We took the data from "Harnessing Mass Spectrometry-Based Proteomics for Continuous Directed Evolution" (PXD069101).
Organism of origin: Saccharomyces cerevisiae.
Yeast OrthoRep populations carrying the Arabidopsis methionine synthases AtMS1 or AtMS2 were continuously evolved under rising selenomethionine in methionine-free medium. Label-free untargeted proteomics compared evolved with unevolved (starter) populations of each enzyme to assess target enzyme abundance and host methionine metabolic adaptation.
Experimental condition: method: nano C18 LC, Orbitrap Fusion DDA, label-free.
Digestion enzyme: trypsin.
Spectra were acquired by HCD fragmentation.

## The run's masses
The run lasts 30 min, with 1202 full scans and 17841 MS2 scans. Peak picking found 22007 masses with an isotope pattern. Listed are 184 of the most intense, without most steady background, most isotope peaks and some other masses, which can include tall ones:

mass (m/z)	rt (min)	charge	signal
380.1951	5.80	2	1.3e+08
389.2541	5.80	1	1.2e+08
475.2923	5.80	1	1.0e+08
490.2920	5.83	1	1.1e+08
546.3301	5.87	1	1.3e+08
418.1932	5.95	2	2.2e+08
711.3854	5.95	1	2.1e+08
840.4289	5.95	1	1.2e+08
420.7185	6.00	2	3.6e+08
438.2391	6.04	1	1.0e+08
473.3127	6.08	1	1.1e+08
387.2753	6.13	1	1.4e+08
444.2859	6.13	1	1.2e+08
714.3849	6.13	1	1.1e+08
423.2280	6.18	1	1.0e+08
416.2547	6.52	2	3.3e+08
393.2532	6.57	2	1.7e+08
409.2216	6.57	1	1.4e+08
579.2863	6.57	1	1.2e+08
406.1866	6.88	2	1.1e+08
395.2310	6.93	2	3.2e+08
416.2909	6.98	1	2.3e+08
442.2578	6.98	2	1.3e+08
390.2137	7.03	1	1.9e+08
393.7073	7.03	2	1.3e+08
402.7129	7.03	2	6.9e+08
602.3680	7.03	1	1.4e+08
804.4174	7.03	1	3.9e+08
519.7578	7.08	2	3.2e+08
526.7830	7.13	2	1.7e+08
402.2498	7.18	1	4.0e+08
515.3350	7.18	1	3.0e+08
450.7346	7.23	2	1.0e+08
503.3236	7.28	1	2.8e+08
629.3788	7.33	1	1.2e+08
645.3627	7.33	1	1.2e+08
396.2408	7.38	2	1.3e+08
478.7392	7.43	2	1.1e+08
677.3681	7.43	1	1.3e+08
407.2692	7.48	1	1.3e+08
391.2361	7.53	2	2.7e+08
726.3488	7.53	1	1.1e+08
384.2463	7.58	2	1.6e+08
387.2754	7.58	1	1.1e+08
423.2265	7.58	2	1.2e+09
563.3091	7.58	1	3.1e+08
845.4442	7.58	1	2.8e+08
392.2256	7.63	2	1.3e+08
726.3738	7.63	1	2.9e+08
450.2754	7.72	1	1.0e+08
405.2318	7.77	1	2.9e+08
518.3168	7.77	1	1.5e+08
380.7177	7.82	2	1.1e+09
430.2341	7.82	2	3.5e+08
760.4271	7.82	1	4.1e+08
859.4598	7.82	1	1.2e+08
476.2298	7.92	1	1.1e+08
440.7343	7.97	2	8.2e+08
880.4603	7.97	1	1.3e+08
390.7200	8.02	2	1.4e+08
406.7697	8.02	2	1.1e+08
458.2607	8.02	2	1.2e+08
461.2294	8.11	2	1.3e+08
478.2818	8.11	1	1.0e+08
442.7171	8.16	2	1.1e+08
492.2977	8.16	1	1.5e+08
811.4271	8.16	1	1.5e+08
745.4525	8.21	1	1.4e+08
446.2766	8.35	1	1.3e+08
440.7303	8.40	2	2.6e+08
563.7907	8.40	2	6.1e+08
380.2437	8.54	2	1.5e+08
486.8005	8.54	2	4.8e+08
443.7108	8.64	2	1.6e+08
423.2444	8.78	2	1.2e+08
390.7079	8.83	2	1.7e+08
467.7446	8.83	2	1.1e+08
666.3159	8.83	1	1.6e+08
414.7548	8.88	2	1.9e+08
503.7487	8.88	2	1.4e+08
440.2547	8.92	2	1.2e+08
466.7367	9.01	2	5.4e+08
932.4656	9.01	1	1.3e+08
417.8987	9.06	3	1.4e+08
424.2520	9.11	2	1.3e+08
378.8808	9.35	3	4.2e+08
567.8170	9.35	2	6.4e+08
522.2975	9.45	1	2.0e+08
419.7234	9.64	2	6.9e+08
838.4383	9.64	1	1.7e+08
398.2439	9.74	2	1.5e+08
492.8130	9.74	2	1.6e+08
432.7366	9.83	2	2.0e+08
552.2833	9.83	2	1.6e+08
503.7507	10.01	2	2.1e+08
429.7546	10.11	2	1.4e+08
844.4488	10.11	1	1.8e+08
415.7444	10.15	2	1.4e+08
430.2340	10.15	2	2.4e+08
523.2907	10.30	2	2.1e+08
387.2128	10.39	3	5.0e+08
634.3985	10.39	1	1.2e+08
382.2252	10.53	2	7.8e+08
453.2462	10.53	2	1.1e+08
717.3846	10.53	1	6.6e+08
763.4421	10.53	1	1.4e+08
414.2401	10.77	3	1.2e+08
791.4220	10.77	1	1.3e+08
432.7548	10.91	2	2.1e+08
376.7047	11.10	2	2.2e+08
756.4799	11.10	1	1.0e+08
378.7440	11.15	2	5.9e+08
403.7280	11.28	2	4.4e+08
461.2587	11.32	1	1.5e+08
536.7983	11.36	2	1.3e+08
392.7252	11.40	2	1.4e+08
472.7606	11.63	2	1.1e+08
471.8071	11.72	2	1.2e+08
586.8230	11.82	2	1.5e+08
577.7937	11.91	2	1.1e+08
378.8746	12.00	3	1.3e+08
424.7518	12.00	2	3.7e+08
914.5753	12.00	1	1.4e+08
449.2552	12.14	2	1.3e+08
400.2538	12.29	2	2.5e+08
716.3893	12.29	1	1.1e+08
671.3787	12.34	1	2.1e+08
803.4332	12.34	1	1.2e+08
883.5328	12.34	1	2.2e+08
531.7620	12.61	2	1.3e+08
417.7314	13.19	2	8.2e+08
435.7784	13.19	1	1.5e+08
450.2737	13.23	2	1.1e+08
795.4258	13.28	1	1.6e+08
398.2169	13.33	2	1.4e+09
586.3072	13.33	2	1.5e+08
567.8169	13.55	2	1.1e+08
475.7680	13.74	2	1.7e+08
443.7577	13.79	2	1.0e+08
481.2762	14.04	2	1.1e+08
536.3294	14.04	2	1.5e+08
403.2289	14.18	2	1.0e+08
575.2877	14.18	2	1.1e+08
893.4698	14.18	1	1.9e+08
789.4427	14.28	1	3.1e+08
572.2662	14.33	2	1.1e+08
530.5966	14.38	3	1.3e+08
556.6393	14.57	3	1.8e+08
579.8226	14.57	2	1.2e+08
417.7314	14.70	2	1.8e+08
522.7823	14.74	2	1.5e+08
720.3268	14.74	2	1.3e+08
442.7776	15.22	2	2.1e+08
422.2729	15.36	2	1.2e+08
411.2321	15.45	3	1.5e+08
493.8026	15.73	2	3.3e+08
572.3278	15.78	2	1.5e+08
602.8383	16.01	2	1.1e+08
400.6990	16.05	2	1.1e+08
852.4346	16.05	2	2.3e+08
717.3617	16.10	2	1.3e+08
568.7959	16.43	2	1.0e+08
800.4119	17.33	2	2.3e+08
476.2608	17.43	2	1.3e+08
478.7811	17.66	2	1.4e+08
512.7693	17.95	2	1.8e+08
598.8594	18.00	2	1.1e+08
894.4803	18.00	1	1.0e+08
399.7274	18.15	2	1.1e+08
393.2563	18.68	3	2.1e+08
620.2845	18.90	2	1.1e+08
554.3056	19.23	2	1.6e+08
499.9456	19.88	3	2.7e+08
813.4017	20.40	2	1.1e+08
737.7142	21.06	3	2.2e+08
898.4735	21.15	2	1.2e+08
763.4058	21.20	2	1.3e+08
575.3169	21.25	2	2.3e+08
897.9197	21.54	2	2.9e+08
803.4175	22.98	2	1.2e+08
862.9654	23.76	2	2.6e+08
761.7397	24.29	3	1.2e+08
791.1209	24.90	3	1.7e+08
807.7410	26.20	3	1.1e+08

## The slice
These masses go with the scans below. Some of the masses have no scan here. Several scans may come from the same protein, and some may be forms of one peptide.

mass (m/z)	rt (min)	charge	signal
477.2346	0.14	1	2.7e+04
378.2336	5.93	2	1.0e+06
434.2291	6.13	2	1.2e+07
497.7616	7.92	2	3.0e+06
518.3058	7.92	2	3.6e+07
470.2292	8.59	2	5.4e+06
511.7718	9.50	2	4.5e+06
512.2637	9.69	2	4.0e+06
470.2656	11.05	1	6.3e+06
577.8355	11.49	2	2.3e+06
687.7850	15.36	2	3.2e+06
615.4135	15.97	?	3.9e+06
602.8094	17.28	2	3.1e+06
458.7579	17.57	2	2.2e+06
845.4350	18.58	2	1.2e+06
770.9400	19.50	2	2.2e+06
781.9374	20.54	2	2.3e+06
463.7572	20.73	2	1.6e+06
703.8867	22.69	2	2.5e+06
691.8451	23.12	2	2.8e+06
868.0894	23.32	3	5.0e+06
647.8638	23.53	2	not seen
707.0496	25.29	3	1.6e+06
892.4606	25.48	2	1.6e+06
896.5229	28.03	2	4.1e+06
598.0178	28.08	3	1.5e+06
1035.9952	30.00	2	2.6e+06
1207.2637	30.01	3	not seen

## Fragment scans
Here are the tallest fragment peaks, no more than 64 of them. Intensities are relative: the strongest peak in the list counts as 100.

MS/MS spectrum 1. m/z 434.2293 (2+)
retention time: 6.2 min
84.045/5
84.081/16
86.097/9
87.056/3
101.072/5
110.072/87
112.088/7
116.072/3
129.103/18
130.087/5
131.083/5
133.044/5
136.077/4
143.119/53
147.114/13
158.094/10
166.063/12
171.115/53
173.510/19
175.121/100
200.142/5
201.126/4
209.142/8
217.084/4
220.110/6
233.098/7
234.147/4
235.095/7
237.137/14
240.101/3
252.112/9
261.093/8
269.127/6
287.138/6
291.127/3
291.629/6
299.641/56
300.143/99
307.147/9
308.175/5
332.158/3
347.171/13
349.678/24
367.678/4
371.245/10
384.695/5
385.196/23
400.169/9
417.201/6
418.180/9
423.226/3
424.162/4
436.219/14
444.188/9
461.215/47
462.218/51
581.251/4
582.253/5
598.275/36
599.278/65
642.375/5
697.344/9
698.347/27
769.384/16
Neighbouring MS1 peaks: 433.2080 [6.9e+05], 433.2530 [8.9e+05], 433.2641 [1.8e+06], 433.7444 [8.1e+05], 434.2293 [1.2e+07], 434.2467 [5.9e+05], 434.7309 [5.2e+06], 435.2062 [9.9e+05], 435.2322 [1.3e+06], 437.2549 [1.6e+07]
ID: VAVHNGDR
How sure: 0.99
From: Large ribosomal subunit protein uL6B (RPL9B, P51401)
Peak annotations: 87.06 [imm N], 110.07 [imm H], 112.09 [imm R-17], 143.12 [a2], 158.09 [y1-17], 171.12 [b2], 175.12 [y1], 209.14 [int. VH-28], 237.14 [int. VH], 252.11 [int. HN], 291.13 [y5-17(2+)], 299.64 [y5(2+)], 308.18 [int. AVH], 347.17 [y3], 384.70 [y7(2+)], 424.16 [int. HNGD], 444.19 [y4-17], 461.22 [y4], 581.25 [y5-17], 598.28 [y5], 697.34 [y6]

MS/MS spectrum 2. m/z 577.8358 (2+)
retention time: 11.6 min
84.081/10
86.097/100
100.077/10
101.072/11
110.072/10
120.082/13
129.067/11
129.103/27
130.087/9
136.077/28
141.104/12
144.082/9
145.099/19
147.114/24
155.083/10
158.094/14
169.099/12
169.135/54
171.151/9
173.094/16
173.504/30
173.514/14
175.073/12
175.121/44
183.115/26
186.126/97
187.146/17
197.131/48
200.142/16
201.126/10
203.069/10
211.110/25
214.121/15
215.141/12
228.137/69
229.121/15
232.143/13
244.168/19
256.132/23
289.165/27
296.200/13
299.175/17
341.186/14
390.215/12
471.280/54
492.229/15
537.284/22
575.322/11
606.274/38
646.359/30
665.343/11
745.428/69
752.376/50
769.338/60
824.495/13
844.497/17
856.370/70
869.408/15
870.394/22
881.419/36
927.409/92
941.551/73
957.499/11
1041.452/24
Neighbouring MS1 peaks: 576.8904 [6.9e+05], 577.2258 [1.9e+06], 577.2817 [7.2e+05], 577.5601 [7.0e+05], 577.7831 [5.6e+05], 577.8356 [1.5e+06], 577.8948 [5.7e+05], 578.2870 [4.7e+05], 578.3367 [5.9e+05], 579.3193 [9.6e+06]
ID: NVPVVANSNIK
How sure: 0.99
From: Probable alpha-1,6-mannosyltransferase MNN11 (MNN11, P46985)
Peak annotations: 84.08 [imm K-17], 86.10 [imm L/I], 129.10 [y1-18], 130.09 [y1-17], 147.11 [y1], 186.13 [a2], 214.12 [b2], 296.20 [int. VPV], 471.28 [y9(2+)], 575.32 [y5], 646.36 [y6], 745.43 [y7], 844.50 [y8], 941.55 [y9]

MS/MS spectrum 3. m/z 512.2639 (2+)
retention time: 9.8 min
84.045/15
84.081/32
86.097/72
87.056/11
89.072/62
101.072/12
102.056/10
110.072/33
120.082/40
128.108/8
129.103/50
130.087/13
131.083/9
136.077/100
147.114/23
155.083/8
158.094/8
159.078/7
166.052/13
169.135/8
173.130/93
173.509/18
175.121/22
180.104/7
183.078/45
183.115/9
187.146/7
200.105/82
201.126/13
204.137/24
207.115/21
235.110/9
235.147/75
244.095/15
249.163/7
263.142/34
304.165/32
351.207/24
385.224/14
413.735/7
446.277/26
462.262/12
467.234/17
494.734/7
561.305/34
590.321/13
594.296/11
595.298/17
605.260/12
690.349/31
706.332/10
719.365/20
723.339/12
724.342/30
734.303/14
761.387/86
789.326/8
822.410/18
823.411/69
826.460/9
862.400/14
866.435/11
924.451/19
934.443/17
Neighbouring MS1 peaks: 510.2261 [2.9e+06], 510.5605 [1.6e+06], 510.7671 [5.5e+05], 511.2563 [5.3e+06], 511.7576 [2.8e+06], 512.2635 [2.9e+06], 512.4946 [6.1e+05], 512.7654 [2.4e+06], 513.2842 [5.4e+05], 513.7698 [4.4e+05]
ID: VYAEN(+0.98)GITR
How sure: 0.99
From: Glucose-6-phosphate 1-dehydrogenase (ZWF1, P11412)
Peak annotations: 84.05 [imm E-18], 86.10 [imm L/I], 102.06 [imm E], 136.08 [imm Y], 158.09 [y1-17], 175.12 [y1], 235.15 [a2], 263.14 [b2], 446.28 [y4], 561.31 [y5], 690.35 [y6], 761.39 [y7], 924.45 [y8]

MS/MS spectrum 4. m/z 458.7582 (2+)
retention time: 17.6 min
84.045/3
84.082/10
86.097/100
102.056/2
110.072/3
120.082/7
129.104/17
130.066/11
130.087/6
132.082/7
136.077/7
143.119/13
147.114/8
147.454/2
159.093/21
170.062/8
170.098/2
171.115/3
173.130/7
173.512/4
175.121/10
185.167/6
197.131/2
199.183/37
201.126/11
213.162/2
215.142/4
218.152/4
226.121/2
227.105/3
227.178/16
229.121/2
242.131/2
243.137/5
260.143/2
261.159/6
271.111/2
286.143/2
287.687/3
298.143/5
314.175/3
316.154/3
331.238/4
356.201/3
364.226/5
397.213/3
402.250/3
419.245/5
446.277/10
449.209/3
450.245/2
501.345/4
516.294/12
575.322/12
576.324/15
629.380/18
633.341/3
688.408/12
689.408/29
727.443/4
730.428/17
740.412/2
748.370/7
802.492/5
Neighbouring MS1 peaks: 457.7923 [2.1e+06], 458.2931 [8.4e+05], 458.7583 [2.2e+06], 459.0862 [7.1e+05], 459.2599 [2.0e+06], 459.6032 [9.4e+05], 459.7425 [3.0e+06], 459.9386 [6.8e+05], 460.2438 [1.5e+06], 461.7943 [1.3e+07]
ID: WTINNLR
How sure: 0.99
From: ADP-ribosylation factor GTPase-activating protein GLO3 (GLO3, P38682)
Peak annotations: 86.10 [imm L/I], 159.09 [imm W], 175.12 [y1], 260.14 [a2], 402.25 [y3], 450.25 [prec-17(2+)], 516.29 [y4], 629.38 [y5], 730.43 [y6]

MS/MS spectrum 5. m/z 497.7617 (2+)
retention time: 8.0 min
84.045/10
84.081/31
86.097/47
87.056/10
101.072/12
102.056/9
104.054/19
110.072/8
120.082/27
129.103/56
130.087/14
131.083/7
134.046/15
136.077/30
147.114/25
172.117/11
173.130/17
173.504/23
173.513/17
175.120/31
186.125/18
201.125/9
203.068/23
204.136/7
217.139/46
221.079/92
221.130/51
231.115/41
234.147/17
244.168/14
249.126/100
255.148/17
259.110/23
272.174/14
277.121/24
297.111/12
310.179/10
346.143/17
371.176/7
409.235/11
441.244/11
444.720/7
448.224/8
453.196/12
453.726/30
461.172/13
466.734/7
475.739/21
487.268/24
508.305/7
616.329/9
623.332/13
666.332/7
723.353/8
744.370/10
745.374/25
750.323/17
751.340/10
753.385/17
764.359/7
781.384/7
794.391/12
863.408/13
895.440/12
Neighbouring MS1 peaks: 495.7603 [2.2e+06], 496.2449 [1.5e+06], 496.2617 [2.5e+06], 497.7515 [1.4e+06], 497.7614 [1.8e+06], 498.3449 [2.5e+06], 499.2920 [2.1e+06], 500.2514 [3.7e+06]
ID: SANVDVPHR
How sure: 0.90
From: Glucose-6-phosphate 1-dehydrogenase (ZWF1, P11412)
Peak annotations: 87.06 [imm N], 110.07 [imm H], 131.08 [a2], 175.12 [y1], 409.24 [y3], 508.31 [y4], 623.33 [y5]

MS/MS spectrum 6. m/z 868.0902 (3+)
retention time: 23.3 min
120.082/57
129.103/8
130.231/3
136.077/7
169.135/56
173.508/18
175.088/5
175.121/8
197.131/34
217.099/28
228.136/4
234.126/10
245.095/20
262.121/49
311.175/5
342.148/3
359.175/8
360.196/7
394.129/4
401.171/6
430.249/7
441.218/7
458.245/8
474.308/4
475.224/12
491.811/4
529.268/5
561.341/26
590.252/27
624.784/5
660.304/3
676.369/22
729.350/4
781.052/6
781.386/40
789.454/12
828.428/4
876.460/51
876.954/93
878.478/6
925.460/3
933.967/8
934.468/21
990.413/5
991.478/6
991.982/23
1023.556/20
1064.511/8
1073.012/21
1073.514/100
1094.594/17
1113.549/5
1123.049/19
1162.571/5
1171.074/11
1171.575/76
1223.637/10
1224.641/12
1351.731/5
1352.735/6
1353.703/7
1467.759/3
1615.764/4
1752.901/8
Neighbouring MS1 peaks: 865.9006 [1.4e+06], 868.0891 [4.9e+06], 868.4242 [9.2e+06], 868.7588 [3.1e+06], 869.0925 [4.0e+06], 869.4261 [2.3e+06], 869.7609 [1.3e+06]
ID: FNPVYDDPSTDKEAFSLDSSVIR
How sure: 0.99
From: Sulfite reductase [NADPH] subunit beta (MET5, P47169)
Peak annotations: 120.08 [imm F], 136.08 [imm Y], 175.12 [y1], 234.13 [a2], 245.10 [b2-17], 262.12 [b2], 311.18 [int. NPV], 342.15 [b3-17], 359.18 [b3], 360.20 [int. PVY], 394.13 [int. YDD], 401.17 [int. DPST], 430.25 [a4], 441.22 [b4-17], 458.25 [b4], 474.31 [y4], 475.22 [int. PVYD], 529.27 [int. PSTDK], 561.34 [y5], 590.25 [int. PVYDD], 676.37 [y6], 781.05 [y21(3+)], 789.45 [y7], 876.46 [y16(2+)], 925.46 [y17-17(2+)], 933.97 [y17(2+)], 991.48 [y18(2+)], 1023.56 [y9], 1073.01 [y19(2+)], 1094.59 [y10], 1113.55 [y20-18(2+)], 1162.57 [y21-17(2+)], 1171.07 [y21(2+)], 1223.64 [y11], 1224.64 [y11+i], 1351.73 [y12], 1352.74 [y12+i]

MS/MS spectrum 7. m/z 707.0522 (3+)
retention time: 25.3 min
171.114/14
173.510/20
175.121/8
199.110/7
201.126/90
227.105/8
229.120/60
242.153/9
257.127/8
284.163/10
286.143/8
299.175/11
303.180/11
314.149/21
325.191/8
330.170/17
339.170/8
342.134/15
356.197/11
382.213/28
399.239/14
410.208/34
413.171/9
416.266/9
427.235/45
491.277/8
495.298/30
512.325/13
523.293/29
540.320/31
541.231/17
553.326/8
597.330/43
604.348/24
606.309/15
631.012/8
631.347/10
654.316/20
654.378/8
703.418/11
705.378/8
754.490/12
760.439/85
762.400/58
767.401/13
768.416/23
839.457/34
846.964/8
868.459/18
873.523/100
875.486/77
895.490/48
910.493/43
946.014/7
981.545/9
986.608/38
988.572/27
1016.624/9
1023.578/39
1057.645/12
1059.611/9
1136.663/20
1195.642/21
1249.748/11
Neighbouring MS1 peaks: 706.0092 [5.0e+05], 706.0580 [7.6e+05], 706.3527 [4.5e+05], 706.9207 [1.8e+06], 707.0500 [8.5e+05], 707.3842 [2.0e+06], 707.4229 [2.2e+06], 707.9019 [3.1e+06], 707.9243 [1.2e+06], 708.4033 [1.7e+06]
ID: DLTPEDAQLLLAANTHLGAR
How sure: 0.99
From: Small ribosomal subunit protein uS2B (RPS0B, P46654) (or a close relative)
Peak annotations: 175.12 [y1], 201.13 [a2], 229.12 [b2], 242.15 [int. LGA], 257.13 [int. AAN], 303.18 [y3], 330.17 [b3], 342.13 [int. PED], 399.24 [y4-17], 413.17 [int. PEDA], 416.27 [y4], 541.23 [int. PEDAQ], 553.33 [y5], 597.33 [y17(3+)], 631.01 [y18(3+)], 631.35 [y18(3+)+i], 654.32 [int. PEDAQL], 654.38 [y6], 768.42 [y7], 839.46 [y8], 846.96 [y16(2+)], 895.49 [y17(2+)], 910.49 [y9], 946.01 [y18(2+)], 1023.58 [y10], 1136.66 [y11], 1249.75 [y12]

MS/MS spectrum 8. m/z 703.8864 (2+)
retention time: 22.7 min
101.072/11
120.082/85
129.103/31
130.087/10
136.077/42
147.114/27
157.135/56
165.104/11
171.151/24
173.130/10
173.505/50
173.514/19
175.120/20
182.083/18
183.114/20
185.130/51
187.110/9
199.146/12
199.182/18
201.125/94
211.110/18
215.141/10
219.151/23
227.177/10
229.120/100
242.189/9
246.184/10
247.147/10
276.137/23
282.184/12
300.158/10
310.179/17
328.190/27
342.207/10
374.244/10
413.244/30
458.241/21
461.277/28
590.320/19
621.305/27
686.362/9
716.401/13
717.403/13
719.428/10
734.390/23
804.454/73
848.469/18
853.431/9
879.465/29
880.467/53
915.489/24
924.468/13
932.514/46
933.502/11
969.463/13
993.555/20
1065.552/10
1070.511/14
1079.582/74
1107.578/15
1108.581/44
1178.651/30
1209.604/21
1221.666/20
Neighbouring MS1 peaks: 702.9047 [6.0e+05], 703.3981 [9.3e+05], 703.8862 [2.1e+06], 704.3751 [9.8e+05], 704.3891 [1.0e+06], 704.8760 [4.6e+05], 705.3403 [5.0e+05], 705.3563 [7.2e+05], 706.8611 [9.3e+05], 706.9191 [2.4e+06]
ID: EVVFQTLESNLK
How sure: 0.99
From: Hydroxymethylpyrimidine/phosphomethylpyrimidine kinase THI20 (THI20, Q08224)
Peak annotations: 101.07 [imm Q], 120.08 [imm F], 129.10 [y1-18], 130.09 [y1-17], 147.11 [y1], 171.15 [int. VV-28], 199.15 [int. VV], 201.13 [a2], 211.11 [b2-18], 215.14 [int. TL], 219.15 [int. VF-28], 229.12 [b2], 242.19 [y2-18], 247.15 [int. VF], 276.14 [int. FQ], 310.18 [b3-18], 328.19 [b3], 374.24 [y3], 461.28 [y4], 590.32 [y5], 686.36 [b6-18], 804.45 [y7], 915.49 [y8-17], 932.51 [y8], 1079.58 [y9], 1178.65 [y10]

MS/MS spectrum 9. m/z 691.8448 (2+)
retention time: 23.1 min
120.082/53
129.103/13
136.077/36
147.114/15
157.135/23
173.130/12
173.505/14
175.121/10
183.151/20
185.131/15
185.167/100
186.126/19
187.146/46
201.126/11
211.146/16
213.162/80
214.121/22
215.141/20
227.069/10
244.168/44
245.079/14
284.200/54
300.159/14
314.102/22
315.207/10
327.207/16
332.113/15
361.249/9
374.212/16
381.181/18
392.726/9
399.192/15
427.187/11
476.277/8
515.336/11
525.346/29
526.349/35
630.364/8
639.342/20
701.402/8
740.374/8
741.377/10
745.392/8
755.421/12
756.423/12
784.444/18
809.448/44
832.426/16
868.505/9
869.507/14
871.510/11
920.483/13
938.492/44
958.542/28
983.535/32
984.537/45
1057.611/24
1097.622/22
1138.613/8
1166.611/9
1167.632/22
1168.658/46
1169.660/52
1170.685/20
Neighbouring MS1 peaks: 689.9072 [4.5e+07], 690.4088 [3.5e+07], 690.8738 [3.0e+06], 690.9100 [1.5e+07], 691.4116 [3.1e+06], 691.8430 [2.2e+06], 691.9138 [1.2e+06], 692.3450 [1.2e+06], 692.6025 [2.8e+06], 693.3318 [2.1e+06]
ID: EDSIEGIYDTLK
How sure: 0.99
From: Ribonucleoside-diphosphate reductase large chain 1 (RNR1, P21524)
Peak annotations: 129.10 [y1-18], 136.08 [imm Y], 147.11 [y1], 227.07 [b2-18], 245.08 [b2], 314.10 [b3-18], 332.11 [b3], 361.25 [y3], 427.19 [b4-18], 476.28 [y4], 639.34 [y5], 809.45 [y7], 920.48 [y8-18], 938.49 [y8], 1138.61 [y10]

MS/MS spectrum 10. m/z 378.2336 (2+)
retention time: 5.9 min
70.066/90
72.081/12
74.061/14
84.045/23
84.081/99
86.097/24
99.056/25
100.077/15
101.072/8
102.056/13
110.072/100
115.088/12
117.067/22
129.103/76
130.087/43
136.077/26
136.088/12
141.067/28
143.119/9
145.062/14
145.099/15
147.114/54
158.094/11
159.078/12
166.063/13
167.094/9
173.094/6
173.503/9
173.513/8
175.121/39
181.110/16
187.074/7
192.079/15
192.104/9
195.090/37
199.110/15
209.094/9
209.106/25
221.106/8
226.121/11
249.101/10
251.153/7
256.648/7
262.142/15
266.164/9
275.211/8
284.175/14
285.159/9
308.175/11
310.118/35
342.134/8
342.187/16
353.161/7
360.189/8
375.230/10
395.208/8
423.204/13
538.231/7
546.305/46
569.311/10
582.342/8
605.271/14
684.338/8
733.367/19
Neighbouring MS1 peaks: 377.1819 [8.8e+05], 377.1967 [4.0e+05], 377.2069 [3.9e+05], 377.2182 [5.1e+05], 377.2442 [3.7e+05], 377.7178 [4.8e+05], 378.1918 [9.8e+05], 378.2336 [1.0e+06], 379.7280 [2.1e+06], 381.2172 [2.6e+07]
ID: unassigned

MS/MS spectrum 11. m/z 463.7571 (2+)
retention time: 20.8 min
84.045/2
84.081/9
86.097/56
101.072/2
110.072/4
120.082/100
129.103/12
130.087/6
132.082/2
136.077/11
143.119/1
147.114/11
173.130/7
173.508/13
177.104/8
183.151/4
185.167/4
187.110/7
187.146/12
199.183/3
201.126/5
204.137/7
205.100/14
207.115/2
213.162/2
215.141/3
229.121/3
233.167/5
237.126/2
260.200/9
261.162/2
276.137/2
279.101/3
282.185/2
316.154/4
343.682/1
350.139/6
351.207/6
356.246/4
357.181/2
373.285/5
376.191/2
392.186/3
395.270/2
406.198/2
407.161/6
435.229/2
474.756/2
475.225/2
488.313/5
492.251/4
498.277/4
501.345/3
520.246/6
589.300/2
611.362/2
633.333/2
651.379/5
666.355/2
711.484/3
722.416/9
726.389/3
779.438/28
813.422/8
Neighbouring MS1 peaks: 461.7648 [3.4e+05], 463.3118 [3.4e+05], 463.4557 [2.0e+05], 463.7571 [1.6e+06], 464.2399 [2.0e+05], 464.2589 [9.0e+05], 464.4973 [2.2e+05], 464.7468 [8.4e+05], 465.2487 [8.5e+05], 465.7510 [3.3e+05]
ID: FGAYDLLK
How sure: 0.99
From: Mitochondrial dicarboxylate transporter (DIC1, Q06143)
Peak annotations: 84.08 [imm K-17], 86.10 [imm L/I], 120.08 [imm F], 129.10 [y1-18], 130.09 [y1-17], 136.08 [imm Y], 147.11 [y1], 177.10 [a2], 201.13 [int. DL-28], 205.10 [b2], 229.12 [int. DL], 260.20 [y2], 276.14 [b3], 279.10 [int. YD], 350.14 [int. AYD], 373.29 [y3], 392.19 [int. YDL], 407.16 [int. GAYD], 488.31 [y4], 651.38 [y5], 722.42 [y6], 779.44 [y7]

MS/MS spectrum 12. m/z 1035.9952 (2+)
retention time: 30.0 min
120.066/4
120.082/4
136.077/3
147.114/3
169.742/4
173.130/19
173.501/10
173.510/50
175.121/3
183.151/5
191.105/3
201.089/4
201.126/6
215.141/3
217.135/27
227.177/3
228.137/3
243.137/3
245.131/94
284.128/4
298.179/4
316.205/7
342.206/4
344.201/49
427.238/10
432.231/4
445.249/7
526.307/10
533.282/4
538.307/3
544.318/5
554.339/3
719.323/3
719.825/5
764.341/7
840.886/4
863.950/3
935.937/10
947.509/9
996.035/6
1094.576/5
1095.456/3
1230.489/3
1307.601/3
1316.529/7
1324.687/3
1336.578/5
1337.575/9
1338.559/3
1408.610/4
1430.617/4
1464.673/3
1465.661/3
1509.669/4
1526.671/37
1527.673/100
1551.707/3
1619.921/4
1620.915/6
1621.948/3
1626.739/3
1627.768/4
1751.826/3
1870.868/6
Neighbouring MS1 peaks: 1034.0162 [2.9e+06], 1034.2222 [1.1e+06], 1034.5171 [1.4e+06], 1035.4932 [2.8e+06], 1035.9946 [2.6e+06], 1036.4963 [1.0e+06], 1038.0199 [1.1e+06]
ID: not identified

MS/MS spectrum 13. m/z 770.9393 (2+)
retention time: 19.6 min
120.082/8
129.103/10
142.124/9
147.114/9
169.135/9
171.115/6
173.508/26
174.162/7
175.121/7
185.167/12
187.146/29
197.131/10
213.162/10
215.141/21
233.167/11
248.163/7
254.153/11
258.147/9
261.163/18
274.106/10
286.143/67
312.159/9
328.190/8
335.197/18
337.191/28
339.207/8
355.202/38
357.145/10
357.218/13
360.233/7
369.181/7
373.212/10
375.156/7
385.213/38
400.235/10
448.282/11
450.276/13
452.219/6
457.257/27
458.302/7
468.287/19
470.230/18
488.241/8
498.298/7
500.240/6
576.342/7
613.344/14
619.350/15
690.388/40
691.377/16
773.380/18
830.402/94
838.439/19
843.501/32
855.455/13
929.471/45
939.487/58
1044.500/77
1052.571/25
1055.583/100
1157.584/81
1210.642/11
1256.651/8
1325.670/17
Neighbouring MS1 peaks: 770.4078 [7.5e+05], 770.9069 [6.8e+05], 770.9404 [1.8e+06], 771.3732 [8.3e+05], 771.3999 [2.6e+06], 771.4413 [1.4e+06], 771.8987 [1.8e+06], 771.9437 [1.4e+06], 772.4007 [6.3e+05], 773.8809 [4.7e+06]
ID: GLTTIPDPAVQSITK
How sure: 0.98
From: Isocitrate dehydrogenase [NAD] subunit 2, mitochondrial (IDH2, P28241)
Peak annotations: 129.10 [y1-18], 147.11 [y1], 171.12 [b2], 248.16 [y2], 254.15 [b3-18], 355.20 [b4-18], 373.21 [b4], 448.28 [y4], 468.29 [b5-18], 576.34 [y5], 843.50 [y8], 1055.58 [y10]

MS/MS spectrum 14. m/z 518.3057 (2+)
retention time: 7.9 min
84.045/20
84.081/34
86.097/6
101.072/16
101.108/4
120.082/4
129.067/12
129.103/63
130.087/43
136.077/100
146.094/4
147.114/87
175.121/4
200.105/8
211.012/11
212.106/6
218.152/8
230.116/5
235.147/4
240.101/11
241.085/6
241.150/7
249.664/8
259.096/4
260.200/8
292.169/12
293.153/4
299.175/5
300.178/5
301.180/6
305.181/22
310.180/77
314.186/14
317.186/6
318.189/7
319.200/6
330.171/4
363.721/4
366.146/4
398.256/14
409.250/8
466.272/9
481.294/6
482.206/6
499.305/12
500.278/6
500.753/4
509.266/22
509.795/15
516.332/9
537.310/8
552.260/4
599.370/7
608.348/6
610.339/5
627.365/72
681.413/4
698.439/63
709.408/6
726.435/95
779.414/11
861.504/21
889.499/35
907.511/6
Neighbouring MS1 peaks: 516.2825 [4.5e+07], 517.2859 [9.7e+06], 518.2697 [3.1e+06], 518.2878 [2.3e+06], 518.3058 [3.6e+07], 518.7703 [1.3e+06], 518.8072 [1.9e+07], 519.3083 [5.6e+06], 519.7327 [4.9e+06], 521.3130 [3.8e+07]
ID: RLQTQVYK
How sure: 0.99
From: Small ribosomal subunit protein uS4A (RPS9A, O13516) (or a close relative)
Peak annotations: 84.05 [imm Q-17], 84.08 [imm K-17], 86.10 [imm L/I], 101.07 [imm Q], 101.11 [imm K], 129.10 [y1-18], 130.09 [y1-17], 136.08 [imm Y], 147.11 [y1], 212.11 [int. QT-18], 230.12 [int. QT], 241.15 [b4-18(2+)], 292.17 [y2-18], 293.15 [y2-17], 305.18 [b5-18(2+)], 310.18 [y2], 314.19 [b5(2+)], 363.72 [b6(2+)], 398.26 [b3], 409.25 [y3], 481.29 [b4-18], 499.31 [b4], 509.80 [prec-17(2+)], 537.31 [y4], 599.37 [a5], 610.34 [b5-17], 627.37 [b5], 698.44 [a6], 709.41 [b6-17], 726.44 [b6], 861.50 [a7], 889.50 [b7]

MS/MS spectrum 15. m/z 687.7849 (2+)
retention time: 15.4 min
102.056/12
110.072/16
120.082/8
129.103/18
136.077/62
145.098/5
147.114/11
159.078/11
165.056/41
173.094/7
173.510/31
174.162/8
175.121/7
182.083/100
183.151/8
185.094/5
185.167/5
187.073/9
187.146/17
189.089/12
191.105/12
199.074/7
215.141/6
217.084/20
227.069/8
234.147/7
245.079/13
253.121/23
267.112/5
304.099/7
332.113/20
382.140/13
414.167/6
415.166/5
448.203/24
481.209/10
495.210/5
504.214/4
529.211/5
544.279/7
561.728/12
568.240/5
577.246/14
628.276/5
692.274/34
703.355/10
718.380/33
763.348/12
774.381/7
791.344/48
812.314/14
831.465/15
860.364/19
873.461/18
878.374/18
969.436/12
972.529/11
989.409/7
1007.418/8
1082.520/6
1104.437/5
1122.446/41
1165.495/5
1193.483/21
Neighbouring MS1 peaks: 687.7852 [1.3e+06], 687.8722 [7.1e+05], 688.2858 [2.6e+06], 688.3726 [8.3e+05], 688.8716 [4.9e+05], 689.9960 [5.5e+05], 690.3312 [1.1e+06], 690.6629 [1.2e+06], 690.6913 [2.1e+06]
ID: YFHEDVSEDAY
How sure: 0.99
From: Sulfite reductase [NADPH] subunit beta (MET5, P47169)
Peak annotations: 102.06 [imm E], 110.07 [imm H], 120.08 [imm F], 136.08 [imm Y], 159.08 [int. DA-28], 182.08 [y1], 187.07 [int. DA], 189.09 [int. SE-28], 199.07 [int. SE-18], 217.08 [int. SE], 227.07 [int. ED-18], 245.08 [int. ED], 253.12 [y2], 267.11 [int. HE], 332.11 [int. SED], 382.14 [int. HED], 448.20 [b3], 481.21 [int. HEDV], 495.21 [b8-18(2+)], 504.21 [b8(2+)], 529.21 [int. FHED], 561.73 [b9(2+)], 577.25 [b4], 692.27 [b5], 763.35 [a6], 791.34 [b6], 860.36 [b7-18], 878.37 [b7], 989.41 [b8-18], 1007.42 [b8], 1104.44 [b9-18], 1122.45 [b9], 1165.50 [a10], 1193.48 [b10]

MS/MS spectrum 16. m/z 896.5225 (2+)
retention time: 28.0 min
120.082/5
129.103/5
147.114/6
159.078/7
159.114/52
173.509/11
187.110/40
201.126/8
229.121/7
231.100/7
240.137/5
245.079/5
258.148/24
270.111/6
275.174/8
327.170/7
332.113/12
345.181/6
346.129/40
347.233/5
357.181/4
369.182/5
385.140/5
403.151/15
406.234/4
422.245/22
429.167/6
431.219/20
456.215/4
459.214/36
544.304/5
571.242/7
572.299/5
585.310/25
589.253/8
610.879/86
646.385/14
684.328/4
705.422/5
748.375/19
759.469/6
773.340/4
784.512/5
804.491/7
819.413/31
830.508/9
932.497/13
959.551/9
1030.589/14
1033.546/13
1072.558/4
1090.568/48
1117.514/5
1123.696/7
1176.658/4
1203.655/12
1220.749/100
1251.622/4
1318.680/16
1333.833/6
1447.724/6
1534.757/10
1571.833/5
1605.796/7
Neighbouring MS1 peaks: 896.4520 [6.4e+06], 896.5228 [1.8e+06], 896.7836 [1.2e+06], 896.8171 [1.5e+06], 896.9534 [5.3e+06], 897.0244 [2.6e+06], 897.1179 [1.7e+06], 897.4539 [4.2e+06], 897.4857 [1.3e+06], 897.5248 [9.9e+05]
ID: TEDIIPPLEGIVIVQR
How sure: 0.90
From: Sulfite reductase [NADPH] subunit beta (MET5, P47169)
Peak annotations: 231.10 [b2], 346.13 [b3], 431.22 [a4], 459.21 [b4], 544.30 [a5], 572.30 [b5], 610.88 [y11(2+)], 784.51 [y7], 1123.70 [y10], 1220.75 [y11], 1333.83 [y12]

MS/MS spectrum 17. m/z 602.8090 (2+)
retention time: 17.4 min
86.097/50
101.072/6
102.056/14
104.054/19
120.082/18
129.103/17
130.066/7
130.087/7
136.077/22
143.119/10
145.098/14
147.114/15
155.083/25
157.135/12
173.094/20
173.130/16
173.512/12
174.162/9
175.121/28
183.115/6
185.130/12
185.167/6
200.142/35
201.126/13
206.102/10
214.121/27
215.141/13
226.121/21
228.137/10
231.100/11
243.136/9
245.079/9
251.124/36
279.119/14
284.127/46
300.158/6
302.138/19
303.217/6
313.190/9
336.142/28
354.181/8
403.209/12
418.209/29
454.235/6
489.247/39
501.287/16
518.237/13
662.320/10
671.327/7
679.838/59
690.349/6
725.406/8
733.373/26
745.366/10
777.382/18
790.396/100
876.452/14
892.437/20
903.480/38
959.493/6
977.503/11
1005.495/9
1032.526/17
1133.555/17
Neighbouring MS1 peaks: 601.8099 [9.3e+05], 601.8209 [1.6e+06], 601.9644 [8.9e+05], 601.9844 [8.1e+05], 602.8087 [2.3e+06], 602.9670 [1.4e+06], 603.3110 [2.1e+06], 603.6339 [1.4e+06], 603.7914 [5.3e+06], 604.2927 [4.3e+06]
ID: ATELGMLAGADR
How sure: 0.99
From: 2-isopropylmalate synthase (LEU4, P06208) (or a close relative)
Peak annotations: 86.10 [imm L/I], 102.06 [imm E], 104.05 [imm M], 145.10 [a2], 155.08 [b2-18], 157.14 [int. LA-28], 173.09 [b2], 175.12 [y1], 185.13 [int. LA], 215.14 [int. EL-28], 231.10 [int. TE], 243.14 [int. EL], 284.13 [b3-18], 300.16 [int. ELG], 302.14 [b3], 313.19 [int. LAGA], 418.21 [y4], 454.24 [b5-18], 489.25 [y5], 733.37 [y7], 790.40 [y8], 903.48 [y9], 1032.53 [y10]

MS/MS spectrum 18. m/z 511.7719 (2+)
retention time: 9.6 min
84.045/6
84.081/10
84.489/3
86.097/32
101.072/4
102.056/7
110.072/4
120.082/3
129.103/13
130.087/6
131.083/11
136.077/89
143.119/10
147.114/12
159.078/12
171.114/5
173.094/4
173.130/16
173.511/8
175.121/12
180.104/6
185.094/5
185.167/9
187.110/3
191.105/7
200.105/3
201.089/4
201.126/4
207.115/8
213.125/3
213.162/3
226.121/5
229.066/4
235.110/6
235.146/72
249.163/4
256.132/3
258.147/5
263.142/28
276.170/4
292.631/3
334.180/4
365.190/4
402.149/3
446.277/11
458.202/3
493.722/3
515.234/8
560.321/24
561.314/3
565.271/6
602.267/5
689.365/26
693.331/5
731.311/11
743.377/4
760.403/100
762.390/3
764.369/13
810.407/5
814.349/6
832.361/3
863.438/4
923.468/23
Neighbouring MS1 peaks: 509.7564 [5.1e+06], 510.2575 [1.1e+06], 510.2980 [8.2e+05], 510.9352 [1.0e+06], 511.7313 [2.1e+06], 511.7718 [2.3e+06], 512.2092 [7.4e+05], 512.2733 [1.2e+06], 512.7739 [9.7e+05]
Compared with scan 3, this peptide measures about 0.98 Da lighter. Recurring here: that scan's b2, y1 and y4. Moved by the same mass: scan 3's y5 to 560.32, y6 to 689.37, y7 to 760.40, y8 to 923.47.
ID: VYAENGITR
How sure: 0.99
From: Glucose-6-phosphate 1-dehydrogenase (ZWF1, P11412)
Peak annotations: 84.05 [imm E-18], 86.10 [imm L/I], 102.06 [imm E], 136.08 [imm Y], 143.12 [int. GI-28], 171.11 [int. GI], 173.09 [int. AE-28], 175.12 [y1], 201.09 [int. AE], 207.12 [int. YA-28], 235.11 [int. YA], 235.15 [a2], 263.14 [b2], 276.17 [y2], 334.18 [b3], 446.28 [y4], 560.32 [y5], 689.37 [y6], 743.38 [y7-17], 760.40 [y7], 923.47 [y8]

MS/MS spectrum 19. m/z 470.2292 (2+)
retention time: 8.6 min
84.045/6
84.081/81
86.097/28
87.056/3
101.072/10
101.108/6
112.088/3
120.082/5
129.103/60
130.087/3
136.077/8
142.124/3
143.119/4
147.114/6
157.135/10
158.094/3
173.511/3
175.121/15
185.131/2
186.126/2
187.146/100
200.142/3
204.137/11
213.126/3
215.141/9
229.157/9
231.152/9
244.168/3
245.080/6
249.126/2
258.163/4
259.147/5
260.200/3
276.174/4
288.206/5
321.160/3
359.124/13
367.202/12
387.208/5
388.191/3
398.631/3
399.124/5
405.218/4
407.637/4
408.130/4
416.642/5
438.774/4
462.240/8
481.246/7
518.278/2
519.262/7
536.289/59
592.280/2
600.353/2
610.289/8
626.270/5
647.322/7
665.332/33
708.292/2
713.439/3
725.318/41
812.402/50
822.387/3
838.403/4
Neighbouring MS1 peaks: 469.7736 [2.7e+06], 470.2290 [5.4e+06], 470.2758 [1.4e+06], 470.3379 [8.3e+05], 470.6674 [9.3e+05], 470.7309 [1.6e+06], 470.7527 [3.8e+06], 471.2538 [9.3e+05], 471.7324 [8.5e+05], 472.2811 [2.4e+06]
ID: TLDENYGK
How sure: 0.99
From: Farnesyl pyrophosphate synthase (ERG20, P08524)
Peak annotations: 84.05 [imm E-18], 84.08 [imm K-17], 86.10 [imm L/I], 87.06 [imm N], 101.11 [imm K], 129.10 [y1-18], 130.09 [y1-17], 136.08 [imm Y], 147.11 [y1], 186.13 [y2-18], 187.15 [a2], 204.14 [y2], 215.14 [b2], 359.12 [int. DEN], 367.20 [y3], 481.25 [y4], 592.28 [y5-18], 610.29 [y5], 708.29 [y6-17], 725.32 [y6], 838.40 [y7]

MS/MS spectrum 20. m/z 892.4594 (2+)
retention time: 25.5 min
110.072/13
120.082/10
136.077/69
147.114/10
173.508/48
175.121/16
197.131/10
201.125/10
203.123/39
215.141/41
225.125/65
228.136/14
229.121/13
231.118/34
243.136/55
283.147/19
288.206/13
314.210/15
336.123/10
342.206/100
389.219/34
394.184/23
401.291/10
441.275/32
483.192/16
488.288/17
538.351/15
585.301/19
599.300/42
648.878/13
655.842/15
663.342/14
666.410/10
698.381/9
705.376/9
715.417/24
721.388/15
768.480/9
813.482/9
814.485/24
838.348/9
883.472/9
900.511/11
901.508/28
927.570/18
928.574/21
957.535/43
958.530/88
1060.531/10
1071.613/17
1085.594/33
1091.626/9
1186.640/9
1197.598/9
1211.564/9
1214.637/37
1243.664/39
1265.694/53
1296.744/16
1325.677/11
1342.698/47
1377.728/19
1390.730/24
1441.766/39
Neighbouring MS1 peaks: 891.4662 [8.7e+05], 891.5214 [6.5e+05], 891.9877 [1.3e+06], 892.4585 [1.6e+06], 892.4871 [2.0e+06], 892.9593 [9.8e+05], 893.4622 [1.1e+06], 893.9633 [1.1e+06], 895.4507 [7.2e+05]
ID: MVYFGDIGPNSETLLK
How sure: 0.99
From: ATP-dependent permease PDR12 (PDR12, Q02785)
Peak annotations: 120.08 [imm F], 136.08 [imm Y], 147.11 [y1], 203.12 [a2], 231.12 [b2], 394.18 [b3], 483.19 [int. YFGD], 901.51 [y8], 958.53 [y9], 1071.61 [y10], 1186.64 [y11], 1243.66 [y12], 1390.73 [y13]
Another precursor seems to contribute: ELYGDNYLVNLVNQK (2+, m/z 891.47): 243.14 [b2], 389.22 [y3], 488.29 [y4], 715.42 [y6], 814.49 [y7], 927.57 [y8]

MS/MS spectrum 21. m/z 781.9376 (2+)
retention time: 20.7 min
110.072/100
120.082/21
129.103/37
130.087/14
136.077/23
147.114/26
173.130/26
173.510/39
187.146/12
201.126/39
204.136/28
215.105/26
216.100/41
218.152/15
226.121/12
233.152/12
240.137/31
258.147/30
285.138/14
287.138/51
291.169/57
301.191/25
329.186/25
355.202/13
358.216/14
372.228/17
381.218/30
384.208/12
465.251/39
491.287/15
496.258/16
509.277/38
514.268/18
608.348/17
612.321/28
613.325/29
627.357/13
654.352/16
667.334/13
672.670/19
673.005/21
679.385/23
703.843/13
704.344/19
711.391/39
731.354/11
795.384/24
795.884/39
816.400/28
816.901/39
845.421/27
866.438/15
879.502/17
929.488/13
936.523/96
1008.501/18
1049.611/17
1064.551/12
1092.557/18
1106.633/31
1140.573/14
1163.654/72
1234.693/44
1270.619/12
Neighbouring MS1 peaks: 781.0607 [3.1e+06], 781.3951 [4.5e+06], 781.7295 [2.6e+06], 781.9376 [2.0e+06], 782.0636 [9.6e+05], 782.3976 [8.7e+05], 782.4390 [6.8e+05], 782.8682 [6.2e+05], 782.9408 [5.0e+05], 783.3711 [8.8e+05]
ID: ISGAAGGLGSLAVQYAK
How sure: 0.99
From: Alcohol dehydrogenase 1 (ADH1, P00330) (or a close relative)
Peak annotations: 129.10 [y1-18], 130.09 [y1-17], 136.08 [imm Y], 147.11 [y1], 173.13 [a2], 201.13 [b2], 216.10 [int. SGA], 218.15 [y2], 240.14 [b3-18], 258.15 [b3], 287.14 [int. SGAA], 301.19 [a4], 329.19 [b4], 381.22 [y3], 496.26 [b7-18], 509.28 [y4], 514.27 [b7], 608.35 [y5], 627.36 [b8], 679.39 [y6], 879.50 [y8], 936.52 [y9], 1049.61 [y10], 1106.63 [y11], 1163.65 [y12], 1234.69 [y13]

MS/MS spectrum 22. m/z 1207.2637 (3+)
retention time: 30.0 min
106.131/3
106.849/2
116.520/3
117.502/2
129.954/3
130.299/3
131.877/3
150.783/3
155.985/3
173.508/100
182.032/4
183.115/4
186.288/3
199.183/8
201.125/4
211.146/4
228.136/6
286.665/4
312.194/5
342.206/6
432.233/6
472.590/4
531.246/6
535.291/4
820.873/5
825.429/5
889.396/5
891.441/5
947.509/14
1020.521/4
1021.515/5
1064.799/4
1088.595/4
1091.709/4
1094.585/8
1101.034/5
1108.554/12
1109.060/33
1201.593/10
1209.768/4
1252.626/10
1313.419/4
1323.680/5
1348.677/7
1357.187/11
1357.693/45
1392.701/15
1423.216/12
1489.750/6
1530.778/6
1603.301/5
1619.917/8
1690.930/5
ID: LNSTVEMMPITWPQFSN(+0.98)IHPFQPSNQVQGYK
How sure: 0.40
From: Glycine dehydrogenase (decarboxylating), mitochondrial (GCV2, P49095), if the peptide is right
Peak annotations: 228.14 [b2], 312.19 [int. PIT], 889.40 [b8-17], 1020.52 [y9], 1021.52 [y9+i], 1109.06 [y19(2+)], 1201.59 [prec-17(3+)], 1252.63 [y21(2+)], 1348.68 [y23-18(2+)], 1357.69 [y23(2+)], 1392.70 [y12], 1423.22 [y24(2+)]

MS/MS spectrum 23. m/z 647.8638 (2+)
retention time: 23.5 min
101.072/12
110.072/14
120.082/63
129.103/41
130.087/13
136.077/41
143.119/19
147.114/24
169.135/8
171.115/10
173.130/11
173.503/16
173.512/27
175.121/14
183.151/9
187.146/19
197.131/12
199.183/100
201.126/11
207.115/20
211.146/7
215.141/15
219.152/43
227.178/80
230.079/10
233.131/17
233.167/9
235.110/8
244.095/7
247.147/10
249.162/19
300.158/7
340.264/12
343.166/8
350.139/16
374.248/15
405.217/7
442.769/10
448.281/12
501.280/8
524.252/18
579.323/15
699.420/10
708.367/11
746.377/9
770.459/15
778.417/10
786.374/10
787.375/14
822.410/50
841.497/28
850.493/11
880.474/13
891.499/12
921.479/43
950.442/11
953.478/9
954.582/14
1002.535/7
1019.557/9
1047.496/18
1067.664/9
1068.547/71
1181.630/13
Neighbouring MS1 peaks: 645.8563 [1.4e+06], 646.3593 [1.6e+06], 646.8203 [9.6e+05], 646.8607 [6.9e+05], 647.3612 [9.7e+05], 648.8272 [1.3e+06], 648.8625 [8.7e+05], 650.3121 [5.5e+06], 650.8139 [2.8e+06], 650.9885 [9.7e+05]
ID: ILFVNEMSTLK
How sure: 0.99
From: Glycine dehydrogenase (decarboxylating), mitochondrial (GCV2, P49095)
Peak annotations: 120.08 [imm F], 129.10 [y1-18], 130.09 [y1-17], 147.11 [y1], 187.15 [int. TL-28], 197.13 [int. TL-18], 199.18 [a2], 215.14 [int. TL], 219.15 [int. FV-28], 227.18 [b2], 244.10 [int. NE], 247.15 [int. FV], 343.17 [int. VNE], 374.25 [b3], 448.28 [y4], 579.32 [y5], 708.37 [y6], 822.41 [y7], 921.48 [y8], 1068.55 [y9], 1181.63 [y10]
Another precursor seems to contribute: LYQLNEFLGAK (2+, m/z 648.36): 405.22 [b3], 778.42 [y7], 891.50 [y8], 1019.56 [y9]

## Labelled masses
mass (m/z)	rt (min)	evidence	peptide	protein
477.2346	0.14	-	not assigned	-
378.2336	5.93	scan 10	not assigned	-
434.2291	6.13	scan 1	VAVHNGDR	RPL9B
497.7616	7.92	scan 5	SANVDVPHR	ZWF1
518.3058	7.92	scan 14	RLQTQVYK	RPS9A (or a close relative)
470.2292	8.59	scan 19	TLDENYGK	ERG20
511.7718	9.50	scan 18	VYAENGITR	ZWF1
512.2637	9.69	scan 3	VYAEN(+0.98)GITR	ZWF1
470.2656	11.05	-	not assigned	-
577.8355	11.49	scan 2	NVPVVANSNIK	MNN11
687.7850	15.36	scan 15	YFHEDVSEDAY	MET5
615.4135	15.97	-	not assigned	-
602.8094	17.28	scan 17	ATELGMLAGADR	LEU4 (or a close relative)
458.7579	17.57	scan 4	WTINNLR	GLO3
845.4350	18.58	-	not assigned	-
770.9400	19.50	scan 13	GLTTIPDPAVQSITK	IDH2
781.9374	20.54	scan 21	ISGAAGGLGSLAVQYAK	ADH1 (or a close relative)
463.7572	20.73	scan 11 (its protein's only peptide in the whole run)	FGAYDLLK	DIC1 (rests on one peptide)
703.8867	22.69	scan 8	EVVFQTLESNLK	THI20
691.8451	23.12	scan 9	EDSIEGIYDTLK	RNR1
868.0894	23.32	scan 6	FNPVYDDPSTDKEAFSLDSSVIR	MET5
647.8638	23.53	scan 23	ILFVNEMSTLK	GCV2
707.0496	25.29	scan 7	DLTPEDAQLLLAANTHLGAR	RPS0B (or a close relative)
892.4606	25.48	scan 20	MVYFGDIGPNSETLLK	PDR12
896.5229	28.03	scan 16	TEDIIPPLEGIVIVQR	MET5
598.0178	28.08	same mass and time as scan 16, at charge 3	TEDIIPPLEGIVIVQR	MET5
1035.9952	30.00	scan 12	not assigned	-
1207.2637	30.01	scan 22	LNSTVEMMPITWPQFSN(+0.98)IHPFQPSNQVQGYK (only a guess)	GCV2, if the peptide is right

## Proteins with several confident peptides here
- Scans 3, 5 and 18: 2 peptides of Glucose-6-phosphate 1-dehydrogenase (ZWF1, P11412). These scans cover residues 114-122 and 144-152 of its 505 residues.
- Scans 6, 15 and 16: 3 peptides of Sulfite reductase [NADPH] subunit beta (MET5, P47169). These scans cover residues 601-623, 1140-1155 and 1432-1442 of its 1442 residues.